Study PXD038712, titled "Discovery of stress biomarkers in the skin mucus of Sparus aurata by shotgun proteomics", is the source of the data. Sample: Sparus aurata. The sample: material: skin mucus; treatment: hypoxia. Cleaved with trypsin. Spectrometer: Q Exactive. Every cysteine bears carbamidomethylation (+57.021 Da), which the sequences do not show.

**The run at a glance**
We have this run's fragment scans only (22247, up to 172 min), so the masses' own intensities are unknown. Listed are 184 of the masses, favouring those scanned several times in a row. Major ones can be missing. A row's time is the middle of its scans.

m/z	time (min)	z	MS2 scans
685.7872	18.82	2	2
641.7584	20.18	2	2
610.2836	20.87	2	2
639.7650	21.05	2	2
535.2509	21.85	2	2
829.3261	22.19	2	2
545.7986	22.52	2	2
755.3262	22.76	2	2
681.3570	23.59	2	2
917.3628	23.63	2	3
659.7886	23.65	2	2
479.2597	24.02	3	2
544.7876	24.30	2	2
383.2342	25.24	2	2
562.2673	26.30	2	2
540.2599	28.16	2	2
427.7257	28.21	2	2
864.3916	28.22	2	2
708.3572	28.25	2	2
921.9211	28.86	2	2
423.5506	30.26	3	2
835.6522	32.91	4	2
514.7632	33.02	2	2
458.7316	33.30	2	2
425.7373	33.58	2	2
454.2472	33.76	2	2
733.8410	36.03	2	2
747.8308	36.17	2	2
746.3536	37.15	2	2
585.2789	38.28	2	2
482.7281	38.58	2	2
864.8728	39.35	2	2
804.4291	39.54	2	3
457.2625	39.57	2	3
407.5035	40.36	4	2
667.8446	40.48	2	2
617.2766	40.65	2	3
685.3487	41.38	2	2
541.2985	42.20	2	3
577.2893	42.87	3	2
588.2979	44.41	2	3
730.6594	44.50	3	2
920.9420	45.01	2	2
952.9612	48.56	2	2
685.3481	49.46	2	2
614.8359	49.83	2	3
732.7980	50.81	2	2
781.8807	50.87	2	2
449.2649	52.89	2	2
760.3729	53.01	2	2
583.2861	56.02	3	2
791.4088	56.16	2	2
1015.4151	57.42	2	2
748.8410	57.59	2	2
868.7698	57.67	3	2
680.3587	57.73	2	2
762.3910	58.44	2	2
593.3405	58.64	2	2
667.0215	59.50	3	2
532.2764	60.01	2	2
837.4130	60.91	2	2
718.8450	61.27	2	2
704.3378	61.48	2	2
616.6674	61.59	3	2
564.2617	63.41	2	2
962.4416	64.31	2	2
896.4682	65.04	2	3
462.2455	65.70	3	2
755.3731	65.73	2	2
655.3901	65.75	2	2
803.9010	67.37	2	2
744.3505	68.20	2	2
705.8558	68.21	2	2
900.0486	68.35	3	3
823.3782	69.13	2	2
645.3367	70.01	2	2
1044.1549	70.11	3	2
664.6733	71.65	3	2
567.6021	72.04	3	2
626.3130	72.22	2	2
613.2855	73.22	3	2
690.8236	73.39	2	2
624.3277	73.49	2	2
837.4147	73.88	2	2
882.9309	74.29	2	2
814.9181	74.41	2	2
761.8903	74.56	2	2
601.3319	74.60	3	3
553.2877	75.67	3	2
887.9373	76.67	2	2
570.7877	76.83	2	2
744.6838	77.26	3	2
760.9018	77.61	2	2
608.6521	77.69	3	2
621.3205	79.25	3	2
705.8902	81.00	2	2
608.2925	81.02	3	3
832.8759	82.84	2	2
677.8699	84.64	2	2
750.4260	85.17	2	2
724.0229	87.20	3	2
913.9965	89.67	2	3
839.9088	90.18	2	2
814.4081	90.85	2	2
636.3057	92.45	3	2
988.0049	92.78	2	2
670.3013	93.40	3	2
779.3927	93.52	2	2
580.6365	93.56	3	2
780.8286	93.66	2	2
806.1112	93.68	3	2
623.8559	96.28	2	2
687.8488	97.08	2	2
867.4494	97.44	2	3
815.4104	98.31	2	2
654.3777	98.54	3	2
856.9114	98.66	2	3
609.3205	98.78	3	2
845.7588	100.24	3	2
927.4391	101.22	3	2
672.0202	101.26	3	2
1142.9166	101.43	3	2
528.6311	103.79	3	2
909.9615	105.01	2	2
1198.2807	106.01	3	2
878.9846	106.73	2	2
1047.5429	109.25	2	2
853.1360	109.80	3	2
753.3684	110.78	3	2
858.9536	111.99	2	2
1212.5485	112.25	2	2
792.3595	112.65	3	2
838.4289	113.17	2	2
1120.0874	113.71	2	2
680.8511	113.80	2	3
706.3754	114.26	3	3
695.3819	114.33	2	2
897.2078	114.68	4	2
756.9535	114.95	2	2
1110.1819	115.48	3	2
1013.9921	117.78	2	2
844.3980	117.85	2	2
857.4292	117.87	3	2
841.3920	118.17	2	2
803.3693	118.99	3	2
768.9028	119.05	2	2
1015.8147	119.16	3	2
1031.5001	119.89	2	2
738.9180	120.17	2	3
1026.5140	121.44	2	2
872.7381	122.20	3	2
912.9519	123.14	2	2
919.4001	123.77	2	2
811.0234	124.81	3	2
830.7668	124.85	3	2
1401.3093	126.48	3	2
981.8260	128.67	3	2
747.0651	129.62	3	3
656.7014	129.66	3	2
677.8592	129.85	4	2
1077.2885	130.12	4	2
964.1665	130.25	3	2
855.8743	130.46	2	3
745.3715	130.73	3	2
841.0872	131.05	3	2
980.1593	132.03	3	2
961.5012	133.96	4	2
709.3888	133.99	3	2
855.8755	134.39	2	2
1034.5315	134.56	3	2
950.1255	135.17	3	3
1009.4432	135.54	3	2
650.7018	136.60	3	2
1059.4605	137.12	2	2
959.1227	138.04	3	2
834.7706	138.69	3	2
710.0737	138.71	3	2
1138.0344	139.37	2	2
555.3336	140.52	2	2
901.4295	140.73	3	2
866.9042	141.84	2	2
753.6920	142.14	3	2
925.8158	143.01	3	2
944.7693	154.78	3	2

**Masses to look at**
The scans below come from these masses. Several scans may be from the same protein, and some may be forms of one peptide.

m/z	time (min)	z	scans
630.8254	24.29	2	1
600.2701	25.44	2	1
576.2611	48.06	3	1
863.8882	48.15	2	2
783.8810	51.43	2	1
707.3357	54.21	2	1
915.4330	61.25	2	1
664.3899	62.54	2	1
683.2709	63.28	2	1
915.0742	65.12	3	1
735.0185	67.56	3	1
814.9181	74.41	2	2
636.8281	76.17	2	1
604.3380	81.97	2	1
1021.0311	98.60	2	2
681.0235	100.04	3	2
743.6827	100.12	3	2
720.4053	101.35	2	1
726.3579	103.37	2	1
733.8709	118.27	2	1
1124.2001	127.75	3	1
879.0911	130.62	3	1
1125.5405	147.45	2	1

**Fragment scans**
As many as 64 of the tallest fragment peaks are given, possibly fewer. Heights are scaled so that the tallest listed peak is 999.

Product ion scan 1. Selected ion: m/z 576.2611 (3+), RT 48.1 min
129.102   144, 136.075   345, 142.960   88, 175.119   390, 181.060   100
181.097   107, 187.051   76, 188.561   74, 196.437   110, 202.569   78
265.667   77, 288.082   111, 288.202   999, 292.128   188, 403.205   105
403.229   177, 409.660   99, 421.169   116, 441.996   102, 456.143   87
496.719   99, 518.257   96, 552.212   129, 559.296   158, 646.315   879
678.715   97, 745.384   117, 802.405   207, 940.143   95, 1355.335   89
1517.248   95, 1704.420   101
What each peak is: y1 (175.119), y2 (288.202), y3 (403.229), y4 (518.257), y6 (646.315), y7 (745.384), y8 (802.405), b2 (292.128), b3 (421.169), b4 (552.212), internal GDD (288.082), immonium Y (136.075)
Interpretation: YQEMQSSAGVAGDDLR - very strong
From: Keratin 5 (LOC115584555, A0A671UA90) (or a close relative)

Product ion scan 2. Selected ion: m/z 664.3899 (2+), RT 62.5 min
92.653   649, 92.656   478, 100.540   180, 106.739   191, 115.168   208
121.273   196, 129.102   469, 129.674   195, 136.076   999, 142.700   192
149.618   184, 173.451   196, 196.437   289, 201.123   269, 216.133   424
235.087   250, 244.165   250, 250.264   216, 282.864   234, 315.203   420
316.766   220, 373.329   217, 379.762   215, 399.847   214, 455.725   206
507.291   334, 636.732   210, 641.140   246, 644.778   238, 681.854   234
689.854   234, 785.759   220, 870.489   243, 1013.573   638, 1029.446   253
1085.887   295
What each peak is: y2 (244.165), b2 (216.133), b3 (315.203), b10 (1013.573), b10^2+ (507.291), y1-H2O (129.102)
Interpretation: SKVPGFVNAIAPK - strong
From: Phosphatidylinositol transfer protein alpha isoform (PITPNA, A0A671Y585)

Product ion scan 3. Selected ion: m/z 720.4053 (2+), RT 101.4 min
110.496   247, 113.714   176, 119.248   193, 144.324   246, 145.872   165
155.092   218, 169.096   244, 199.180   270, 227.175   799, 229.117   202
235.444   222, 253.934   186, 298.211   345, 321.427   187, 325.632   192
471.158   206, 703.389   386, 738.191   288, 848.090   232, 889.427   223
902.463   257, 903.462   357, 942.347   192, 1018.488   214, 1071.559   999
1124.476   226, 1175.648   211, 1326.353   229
What each peak is: y6 (703.389), y8 (903.462), y10 (1071.559), b2 (227.175), b3 (298.211), a2 (199.180)
Interpretation: ILAAPAAEALNVMR - strong
From: UDP-glucose ceramide glucosyltransferase-like 1 (UGGT1, A0A671YMB6)

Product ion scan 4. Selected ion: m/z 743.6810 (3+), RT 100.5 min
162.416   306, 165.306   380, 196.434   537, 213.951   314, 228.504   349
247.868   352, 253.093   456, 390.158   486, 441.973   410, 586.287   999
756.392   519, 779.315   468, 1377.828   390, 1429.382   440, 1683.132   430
What each peak is: y4 (586.287), y6 (756.392), b2 (253.093), b7-H2O (779.315), b7-H2O^2+ (390.158)
Interpretation: HDPTNMTYISNQAAVYFEK - weak
From: Stress-induced-phosphoprotein 1 (STIP1, A0A671U2K8), if the peptide is right

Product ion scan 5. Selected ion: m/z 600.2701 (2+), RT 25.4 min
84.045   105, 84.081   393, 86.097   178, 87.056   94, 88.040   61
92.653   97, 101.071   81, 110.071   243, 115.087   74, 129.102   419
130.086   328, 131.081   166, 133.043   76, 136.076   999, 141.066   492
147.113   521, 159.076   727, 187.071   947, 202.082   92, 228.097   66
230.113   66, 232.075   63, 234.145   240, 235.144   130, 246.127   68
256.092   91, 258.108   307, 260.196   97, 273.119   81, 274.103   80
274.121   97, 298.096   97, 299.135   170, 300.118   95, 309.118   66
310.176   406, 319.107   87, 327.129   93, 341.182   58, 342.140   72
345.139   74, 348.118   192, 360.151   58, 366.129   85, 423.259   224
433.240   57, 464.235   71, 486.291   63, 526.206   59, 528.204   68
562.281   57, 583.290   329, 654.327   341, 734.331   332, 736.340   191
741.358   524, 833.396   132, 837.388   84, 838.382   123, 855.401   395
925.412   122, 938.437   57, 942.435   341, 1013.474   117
What each peak is: y1 (147.113), y2 (310.176), y3 (423.259), y4 (583.290), y5 (654.327), y6 (741.358), y7 (855.401), y8 (942.435), y9 (1013.474), b2 (187.071), b3 (258.108), b4 (345.139), y1-H2O (129.102), y1-NH3 (130.086), y7-H2O (837.388), y7-NH3 (838.382), y8-NH3 (925.412), b4-H2O (327.129), b6-H2O (528.204), a2 (159.076), a3 (230.113), internal SN (202.082), internal AC (232.075), internal CL-CO (246.127), internal DAS-H2O (256.092), internal ASN (273.119), internal DAS (274.103), internal CL (274.121), internal SAC (319.107), internal ASNS (360.151), immonium K-NH3 (84.081), immonium L/I (86.097), immonium N (87.056), immonium D (88.040), immonium C(cam) (133.043), immonium Y (136.076)
Interpretation: ADASNSACLYK - very strong
From: Macrophage-capping protein (CAPG, A0A671VU84)

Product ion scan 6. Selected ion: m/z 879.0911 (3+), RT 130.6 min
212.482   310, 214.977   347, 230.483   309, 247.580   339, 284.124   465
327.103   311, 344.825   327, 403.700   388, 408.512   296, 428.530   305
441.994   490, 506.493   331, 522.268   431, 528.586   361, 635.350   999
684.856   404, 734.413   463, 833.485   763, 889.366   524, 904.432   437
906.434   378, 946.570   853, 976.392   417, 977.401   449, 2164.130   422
What each peak is: y4 (522.268), y5 (635.350), y6 (734.413), y7 (833.485), y8 (946.570), b8 (889.366), b9 (976.392), internal PAD (284.124), b9 13C (977.401)
Interpretation: IYSHDGTDSPADSDDIIVVLNNFK - strong
From: UDP-glucose ceramide glucosyltransferase-like 1 (UGGT1, A0A671YMB6)

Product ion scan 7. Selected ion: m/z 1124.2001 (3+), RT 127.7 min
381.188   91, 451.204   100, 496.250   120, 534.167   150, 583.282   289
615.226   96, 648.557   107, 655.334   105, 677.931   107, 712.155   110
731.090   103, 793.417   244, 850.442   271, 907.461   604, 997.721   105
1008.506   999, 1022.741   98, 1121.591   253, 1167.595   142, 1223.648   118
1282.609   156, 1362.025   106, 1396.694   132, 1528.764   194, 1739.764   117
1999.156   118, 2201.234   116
What each peak is: y4 (496.250), y5 (583.282), y7 (793.417), y8 (850.442), y9 (907.461), y10 (1008.506), y11 (1121.591), y13^2+ (655.334), y14 (1396.694), b11 (1167.595), b12 (1282.609), b14 (1528.764)
Interpretation: GILNNGHSFQVDFVDDTDSSTLTGGPISGTYR - strong
From: Carbonic anhydrase (cahz, A0A671VMP8)

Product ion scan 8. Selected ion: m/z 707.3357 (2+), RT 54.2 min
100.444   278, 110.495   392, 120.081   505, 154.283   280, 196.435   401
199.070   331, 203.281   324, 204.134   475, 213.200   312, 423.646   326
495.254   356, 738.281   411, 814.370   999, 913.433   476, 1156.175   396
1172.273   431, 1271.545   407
What each peak is: y2 (204.134), y4 (495.254), y7 (814.370), y8 (913.433), immonium F (120.081)
Interpretation: VDQSAVGFDYQGK - strong
From: Cortactin (CTTN, A0A671XRS5)

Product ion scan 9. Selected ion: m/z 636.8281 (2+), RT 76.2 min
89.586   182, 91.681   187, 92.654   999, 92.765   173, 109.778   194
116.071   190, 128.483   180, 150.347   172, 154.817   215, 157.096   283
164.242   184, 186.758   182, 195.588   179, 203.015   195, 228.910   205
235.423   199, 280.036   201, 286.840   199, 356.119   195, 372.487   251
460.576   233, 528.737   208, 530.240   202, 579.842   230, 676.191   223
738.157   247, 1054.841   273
What each peak is: no ion series assigned
Interpretation: none found

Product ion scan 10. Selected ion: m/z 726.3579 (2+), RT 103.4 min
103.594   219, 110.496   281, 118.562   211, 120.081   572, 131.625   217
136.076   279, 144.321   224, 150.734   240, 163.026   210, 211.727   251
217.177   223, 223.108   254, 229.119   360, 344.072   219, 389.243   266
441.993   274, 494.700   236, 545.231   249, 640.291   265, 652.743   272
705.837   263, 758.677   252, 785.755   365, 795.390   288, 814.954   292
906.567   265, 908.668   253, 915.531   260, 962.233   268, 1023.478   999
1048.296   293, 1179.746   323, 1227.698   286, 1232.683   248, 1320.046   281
What each peak is: y3 (389.243), y7 (795.390), y9 (1023.478), b2 (229.119), immonium F (120.081)
Interpretation: IDVTPMSGFDLEK - moderate
From: Prostaglandin D2 synthase b, tandem duplicate 1 (ptgdsb.1, A0A671WD66), if the peptide is right

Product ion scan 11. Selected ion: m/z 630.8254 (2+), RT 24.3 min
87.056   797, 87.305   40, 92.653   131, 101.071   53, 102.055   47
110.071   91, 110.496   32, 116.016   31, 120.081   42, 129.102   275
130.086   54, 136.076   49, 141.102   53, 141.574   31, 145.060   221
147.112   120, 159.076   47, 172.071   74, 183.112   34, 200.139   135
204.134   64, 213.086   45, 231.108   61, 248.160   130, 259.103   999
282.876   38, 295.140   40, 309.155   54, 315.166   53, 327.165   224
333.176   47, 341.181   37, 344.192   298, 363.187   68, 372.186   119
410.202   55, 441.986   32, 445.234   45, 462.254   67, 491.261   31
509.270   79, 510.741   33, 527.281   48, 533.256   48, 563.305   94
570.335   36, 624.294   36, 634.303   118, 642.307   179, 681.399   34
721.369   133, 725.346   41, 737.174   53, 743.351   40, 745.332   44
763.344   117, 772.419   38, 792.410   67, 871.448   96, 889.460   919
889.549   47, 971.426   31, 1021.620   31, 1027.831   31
What each peak is: y1 (147.112), y2 (248.160), y3 (363.187), y4 (462.254), y5 (563.305), y7 (721.369), y8 (792.410), y9 (889.460), y9^2+ (445.234), b2 (145.060), b3 (259.103), b4 (372.186), y1-H2O (129.102), y1-NH3 (130.086), y9-H2O (871.448), a3 (231.108), a4 (344.192), internal GT (159.076), internal GN (172.071), internal PAGT (327.165), internal PAGTTV (527.281), immonium N (87.056)
Interpretation: SGNIPAGTTVDTK - very strong
From: Protein argonaute-2 (AGO2, A0A671XAF6)

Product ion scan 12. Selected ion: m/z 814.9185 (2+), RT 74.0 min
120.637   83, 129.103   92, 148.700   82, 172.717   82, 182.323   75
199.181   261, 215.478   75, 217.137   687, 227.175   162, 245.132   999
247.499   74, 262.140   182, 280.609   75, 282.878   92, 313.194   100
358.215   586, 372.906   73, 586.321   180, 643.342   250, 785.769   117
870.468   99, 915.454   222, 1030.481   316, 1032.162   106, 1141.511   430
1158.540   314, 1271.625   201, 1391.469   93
What each peak is: y2 (262.140), y5 (586.321), y6 (643.342), y9 (915.454), y10 (1030.481), y11 (1158.540), y12 (1271.625), b2 (245.132), b3 (358.215), y1-H2O (129.103), y11-NH3 (1141.511), a2 (217.137), internal IL-CO (199.181), internal IL (227.175)
Interpretation: MILIQDGSQGPNIDK - very strong
From: KH-type splicing regulatory protein (KHSRP, A0A671TKQ4)

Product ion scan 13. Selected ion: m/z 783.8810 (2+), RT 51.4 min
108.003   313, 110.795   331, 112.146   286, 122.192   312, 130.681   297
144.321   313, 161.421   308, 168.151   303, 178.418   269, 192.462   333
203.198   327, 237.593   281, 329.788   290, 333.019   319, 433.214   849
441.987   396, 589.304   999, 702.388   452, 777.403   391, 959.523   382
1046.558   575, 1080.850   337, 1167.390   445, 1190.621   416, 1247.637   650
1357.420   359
What each peak is: y5 (433.214), y7 (589.304), y8 (702.388), y11 (959.523), y12 (1046.558), y14 (1190.621), y15 (1247.637)
Interpretation: TSMGGSSGSLIGVGGGSR - strong
From: Keratin, type I cytoskeletal 13-like (LOC115575999, A0A671WD09) (or a close relative)

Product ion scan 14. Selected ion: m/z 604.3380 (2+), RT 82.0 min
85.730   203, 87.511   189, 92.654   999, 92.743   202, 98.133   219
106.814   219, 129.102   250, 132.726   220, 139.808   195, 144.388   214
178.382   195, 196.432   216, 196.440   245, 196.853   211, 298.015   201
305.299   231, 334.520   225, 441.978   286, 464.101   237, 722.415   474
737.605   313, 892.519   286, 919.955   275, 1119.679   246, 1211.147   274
What each peak is: y6 (722.415), y8 (892.519)
Interpretation: VSEGLATYVLR - weak
From: UDP-glucose ceramide glucosyltransferase-like 1 (UGGT1, A0A671YMB6), if the peptide is right

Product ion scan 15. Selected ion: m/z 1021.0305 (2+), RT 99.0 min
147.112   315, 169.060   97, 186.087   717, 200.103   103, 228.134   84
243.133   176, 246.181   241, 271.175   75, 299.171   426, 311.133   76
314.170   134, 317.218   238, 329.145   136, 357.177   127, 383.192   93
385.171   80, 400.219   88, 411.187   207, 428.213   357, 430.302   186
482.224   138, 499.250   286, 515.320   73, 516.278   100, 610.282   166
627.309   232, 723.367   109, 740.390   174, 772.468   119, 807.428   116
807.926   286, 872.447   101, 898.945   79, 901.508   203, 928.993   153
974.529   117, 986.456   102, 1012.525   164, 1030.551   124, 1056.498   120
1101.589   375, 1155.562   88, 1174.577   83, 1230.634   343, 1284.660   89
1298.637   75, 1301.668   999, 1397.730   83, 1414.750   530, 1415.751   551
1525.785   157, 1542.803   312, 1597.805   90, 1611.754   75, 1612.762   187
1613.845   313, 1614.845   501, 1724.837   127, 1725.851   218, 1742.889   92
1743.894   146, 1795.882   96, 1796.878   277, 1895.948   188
What each peak is: y1 (147.112), y2 (246.181), y3 (317.218), y4 (430.302), y7 (772.468), y8 (901.508), y9 (1030.551), y10 (1101.589), y11 (1230.634), y12 (1301.668), y13 (1414.750), y14 (1542.803), y15 (1613.845), y15^2+ (807.428), y16 (1742.889), b2 (186.087), b3 (299.171), b4 (428.213), b5 (499.250), b6 (627.309), b7 (740.390), b15 (1611.754), b16 (1724.837), b17 (1795.882), y13-NH3 (1397.730), y14-NH3 (1525.785), y16-NH3 (1725.851), b2-NH3 (169.060), b4-NH3 (411.187), b5-NH3 (482.224), b6-NH3 (610.282), b7-NH3 (723.367), a3 (271.175), a4 (400.219), parent-NH3^2+ (1012.525), internal AQ (200.103), internal NL (228.134), internal LE (243.133), internal EAQ-H2O (311.133), internal LEA (314.170), internal EAQ (329.145), internal NLE (357.177), y13 13C (1415.751), y15 13C (1614.845), y16 13C (1743.894)
Interpretation: ANLEAQIAEAEERGELAVK - very strong
From: Keratin 5 (LOC115584555, A0A671UA90) (or a close relative)

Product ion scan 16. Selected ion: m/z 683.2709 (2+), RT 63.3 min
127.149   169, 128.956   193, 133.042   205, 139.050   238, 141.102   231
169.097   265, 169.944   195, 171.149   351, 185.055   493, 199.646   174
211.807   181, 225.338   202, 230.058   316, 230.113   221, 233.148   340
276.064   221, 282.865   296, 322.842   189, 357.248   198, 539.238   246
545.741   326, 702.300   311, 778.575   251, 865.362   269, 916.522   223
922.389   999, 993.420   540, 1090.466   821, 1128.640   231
What each peak is: y4 (539.238), y5 (702.300), y6 (865.362), y7 (922.389), y8 (993.420), y9 (1090.466), y9^2+ (545.741), b2 (276.064), a1 (133.042), internal PA-CO (141.102), internal PA (169.097)
Interpretation: CDPAGYYCGFR - very strong
From: Proteasome subunit alpha type (LOC115597562, A0A671UPK0)

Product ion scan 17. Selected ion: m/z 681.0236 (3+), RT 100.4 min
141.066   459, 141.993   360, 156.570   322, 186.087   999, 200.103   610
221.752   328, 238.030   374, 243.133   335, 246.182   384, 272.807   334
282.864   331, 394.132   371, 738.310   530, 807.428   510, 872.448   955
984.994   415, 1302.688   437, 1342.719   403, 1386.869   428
Same neutral mass as scan 15, at another charge. Shared peaks include that scan's b2, y2 and y15^2+.
What each peak is: y2 (246.182), y15^2+ (807.428), b2 (186.087)
Interpretation: ANLEAQIAEAEERGELAVK - weak
From: Keratin 5 (LOC115584555, A0A671UA90) (or a close relative), if the peptide is right

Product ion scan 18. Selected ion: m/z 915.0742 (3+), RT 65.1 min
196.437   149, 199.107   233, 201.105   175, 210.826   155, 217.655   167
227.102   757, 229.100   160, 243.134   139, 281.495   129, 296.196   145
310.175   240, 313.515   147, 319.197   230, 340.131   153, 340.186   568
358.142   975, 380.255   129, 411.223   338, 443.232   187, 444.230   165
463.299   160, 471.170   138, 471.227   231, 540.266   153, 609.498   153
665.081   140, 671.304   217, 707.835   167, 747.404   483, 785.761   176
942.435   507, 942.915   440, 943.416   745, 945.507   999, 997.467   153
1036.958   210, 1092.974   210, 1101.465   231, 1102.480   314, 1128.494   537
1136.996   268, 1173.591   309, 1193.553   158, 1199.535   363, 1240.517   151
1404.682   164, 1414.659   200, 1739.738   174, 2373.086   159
What each peak is: y2 (310.175), y8 (942.435), y10 (1128.494), y11 (1199.535), y13 (1414.659), y13^2+ (707.835), y17^2+ (942.915), y19^2+ (1036.958), y20^2+ (1101.465), y21^2+ (1136.996), b2 (229.100), b3 (358.142), b4 (471.227), b6 (671.304), y20-NH3^2+ (1092.974), b3-H2O (340.131), a2 (201.105), a4 (443.232), internal PEL (340.186), internal PELA (411.223), internal PEED (471.170), internal PELAE (540.266), y17^2+ 13C (943.416)
Interpretation: MPELAESTPEEDSKADASNSACLYK - strong
From: Macrophage-capping protein (CAPG, A0A671VU84)

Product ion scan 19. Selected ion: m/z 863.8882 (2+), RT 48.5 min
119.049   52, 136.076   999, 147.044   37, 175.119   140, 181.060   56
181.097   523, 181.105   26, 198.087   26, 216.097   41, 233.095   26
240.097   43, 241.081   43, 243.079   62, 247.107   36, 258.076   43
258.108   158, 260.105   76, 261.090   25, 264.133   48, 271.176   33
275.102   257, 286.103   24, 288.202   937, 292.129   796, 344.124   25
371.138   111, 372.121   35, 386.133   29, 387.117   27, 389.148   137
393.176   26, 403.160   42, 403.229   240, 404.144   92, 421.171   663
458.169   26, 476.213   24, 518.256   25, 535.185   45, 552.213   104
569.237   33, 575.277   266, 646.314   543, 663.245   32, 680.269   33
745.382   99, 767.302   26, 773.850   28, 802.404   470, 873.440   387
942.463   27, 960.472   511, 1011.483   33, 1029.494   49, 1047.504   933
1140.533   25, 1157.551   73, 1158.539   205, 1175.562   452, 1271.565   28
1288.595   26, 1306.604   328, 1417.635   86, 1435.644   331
The same neutral mass as scan 1, in a different charge state and at about the same time. Shared peaks include scan 1's b4, y1, y2, y3, y4, y6, y7 and y8.
What each peak is: y1 (175.119), y2 (288.202), y3 (403.229), y4 (518.256), y5 (575.277), y6 (646.314), y7 (745.382), y8 (802.404), y9 (873.440), y10 (960.472), y11 (1047.504), y12 (1175.562), y13 (1306.604), y14 (1435.644), b2 (292.129), b3 (421.171), b4 (552.213), b5 (680.269), b6 (767.302), y2-NH3 (271.176), y10-H2O (942.463), y11-H2O (1029.494), y12-H2O (1157.551), y12-NH3 (1158.539), y13-H2O (1288.595), y14-H2O (1417.635), b2-NH3 (275.102), b3-H2O (403.160), b3-NH3 (404.144), b4-NH3 (535.185), b5-NH3 (663.245), a2 (264.133), a3 (393.176), internal QS-H2O (198.087), internal QS (216.097), internal EM-CO (233.095), internal QE-H2O (240.097), internal EM-H2O (243.079), internal QE (258.108), internal MQ (260.105), internal EM (261.090), internal QEM-H2O (371.138), internal QEM (389.148), immonium Y (136.076)
Interpretation: YQEMQSSAGVAGDDLR - very strong
From: Keratin 5 (LOC115584555, A0A671UA90) (or a close relative)

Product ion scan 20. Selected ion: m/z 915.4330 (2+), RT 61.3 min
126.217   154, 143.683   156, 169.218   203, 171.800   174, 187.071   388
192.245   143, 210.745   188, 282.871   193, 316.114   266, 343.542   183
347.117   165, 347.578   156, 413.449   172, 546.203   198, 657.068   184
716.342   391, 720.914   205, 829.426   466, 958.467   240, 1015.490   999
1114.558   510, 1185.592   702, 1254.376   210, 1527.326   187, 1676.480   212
What each peak is: y10 (716.342), y11 (829.426), y12 (958.467), y13 (1015.490), y14 (1114.558), y15 (1185.592), b5 (546.203), internal GE (187.071), internal GEE (316.114)
Interpretation: ETGEEVAVGELGAGGGGAGGR - strong
From: Bromodomain containing 3 (BRD3, A0A671TN89)

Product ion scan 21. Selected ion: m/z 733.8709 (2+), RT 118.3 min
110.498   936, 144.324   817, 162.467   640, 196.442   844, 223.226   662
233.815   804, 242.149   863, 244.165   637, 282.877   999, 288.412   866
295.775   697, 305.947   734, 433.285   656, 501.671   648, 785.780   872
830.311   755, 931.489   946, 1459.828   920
What each peak is: y2 (244.165), b2 (242.149)
Interpretation: LQANFFEMEIPK - weak
From: Protein argonaute-2 (AGO2, A0A671XAF6), if the peptide is right

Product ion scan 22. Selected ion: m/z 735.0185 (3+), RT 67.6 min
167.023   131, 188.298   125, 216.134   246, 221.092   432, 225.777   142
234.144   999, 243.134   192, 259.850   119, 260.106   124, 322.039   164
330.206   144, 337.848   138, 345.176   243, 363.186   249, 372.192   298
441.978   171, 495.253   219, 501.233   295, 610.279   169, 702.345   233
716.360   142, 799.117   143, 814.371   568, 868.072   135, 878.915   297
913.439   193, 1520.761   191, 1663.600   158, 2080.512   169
Relative to scan 8, the neutral mass is about 789.38 Da heavier. Shared peaks include that scan's y4, y7 and y8.
What each peak is: y4 (495.253), y5 (610.279), y7 (814.371), y8 (913.439), b2 (221.092)
Interpretation: YGVQADRVDQSAVGFDYQGK - strong
From: Cortactin (CTTN, A0A671XRS5)

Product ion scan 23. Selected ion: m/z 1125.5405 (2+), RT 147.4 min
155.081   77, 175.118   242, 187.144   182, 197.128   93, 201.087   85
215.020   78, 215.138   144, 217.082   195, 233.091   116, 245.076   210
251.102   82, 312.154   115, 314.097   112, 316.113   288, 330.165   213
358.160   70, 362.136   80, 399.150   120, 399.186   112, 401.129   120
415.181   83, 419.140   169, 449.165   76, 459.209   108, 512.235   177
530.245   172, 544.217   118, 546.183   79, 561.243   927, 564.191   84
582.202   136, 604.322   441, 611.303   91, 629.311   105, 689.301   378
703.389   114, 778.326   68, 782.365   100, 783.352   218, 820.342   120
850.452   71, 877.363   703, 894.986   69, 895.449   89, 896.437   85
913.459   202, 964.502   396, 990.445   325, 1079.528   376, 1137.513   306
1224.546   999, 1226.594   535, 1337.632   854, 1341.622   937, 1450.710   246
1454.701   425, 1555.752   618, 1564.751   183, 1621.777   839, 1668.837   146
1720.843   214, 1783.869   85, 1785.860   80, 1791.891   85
What each peak is: y1 (175.118), y4 (561.243), y5 (689.301), y6 (820.342), y7 (877.363), y8 (990.445), y9 (1137.513), y10 (1224.546), y11 (1337.632), y12 (1450.710), y13 (1564.751), y14 (1621.777), y15 (1720.843), y16 (1791.891), y16^2+ (896.437), b2 (215.138), b3 (330.165), b4 (459.209), b5 (530.245), b6 (629.311), b9 (913.459), y4-NH3 (544.217), b2-H2O (197.128), b3-H2O (312.154), b5-H2O (512.235), b6-H2O (611.303), b8-H2O (782.365), b8-NH3 (783.352), b9-H2O (895.449), a2 (187.144), internal EA (201.087), internal DE-CO (217.082), internal DE (245.076), internal DEA (316.113), internal LDE (358.160), internal DEAV (415.181)
Interpretation: TLDEAVGNIISFLGMQPCER - strong
From: Coatomer subunit gamma (COPG2, A0A671Z1E9)

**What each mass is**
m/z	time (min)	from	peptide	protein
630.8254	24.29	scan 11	SGNIPAGTTVDTK	AGO2
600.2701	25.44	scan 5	ADASNSACLYK	CAPG
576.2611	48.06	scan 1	YQEMQSSAGVAGDDLR	Keratin 5 (A0A671UA90) (or a close relative)
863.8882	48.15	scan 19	YQEMQSSAGVAGDDLR	Keratin 5 (A0A671UA90) (or a close relative)
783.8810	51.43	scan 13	TSMGGSSGSLIGVGGGSR	Keratin, type I cytoskeletal 13-like (A0A671WD09) (or a close relative)
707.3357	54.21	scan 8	VDQSAVGFDYQGK	CTTN
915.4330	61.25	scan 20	ETGEEVAVGELGAGGGGAGGR	BRD3
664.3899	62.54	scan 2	SKVPGFVNAIAPK	PITPNA
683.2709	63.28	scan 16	CDPAGYYCGFR	Proteasome subunit alpha type (A0A671UPK0)
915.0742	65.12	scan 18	MPELAESTPEEDSKADASNSACLYK	CAPG
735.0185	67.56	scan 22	YGVQADRVDQSAVGFDYQGK	CTTN
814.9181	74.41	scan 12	MILIQDGSQGPNIDK	KHSRP
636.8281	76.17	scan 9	no label	-
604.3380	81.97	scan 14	VSEGLATYVLR (uncertain)	UGGT1, if the peptide is right
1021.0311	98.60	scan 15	ANLEAQIAEAEERGELAVK	Keratin 5 (A0A671UA90) (or a close relative)
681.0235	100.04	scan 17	ANLEAQIAEAEERGELAVK (uncertain)	Keratin 5 (A0A671UA90) (or a close relative), if the peptide is right
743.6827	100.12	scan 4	HDPTNMTYISNQAAVYFEK (uncertain)	STIP1, if the peptide is right
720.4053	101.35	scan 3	ILAAPAAEALNVMR	UGGT1
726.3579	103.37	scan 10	IDVTPMSGFDLEK (uncertain)	ptgdsb.1, if the peptide is right
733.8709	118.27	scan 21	LQANFFEMEIPK (uncertain)	AGO2, if the peptide is right
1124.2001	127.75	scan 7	GILNNGHSFQVDFVDDTDSSTLTGGPISGTYR	cahz
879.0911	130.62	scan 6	IYSHDGTDSPADSDDIIVVLNNFK	UGGT1
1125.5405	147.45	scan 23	TLDEAVGNIISFLGMQPCER	COPG2

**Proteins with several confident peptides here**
- Scans 1, 15 and 19: 2 peptides of Keratin 5 (LOC115584555, A0A671UA90). These scans cover residues 353-368 and 396-414 of its 561 residues. Scan 17 may belong here too.
- Scans 3 and 6: 2 peptides of UDP-glucose ceramide glucosyltransferase-like 1 (UGGT1, A0A671YMB6). These scans cover residues 325-338 and 1169-1192 of its 1539 residues. Scan 14 may belong here too.
- Scans 5 and 18: 2 peptides of Macrophage-capping protein (CAPG, A0A671VU84). These scans cover residues 241-265 of its 361 residues.
- Scans 8 and 22: 2 peptides of Cortactin (CTTN, A0A671XRS5). These scans cover residues 173-192 of its 528 residues.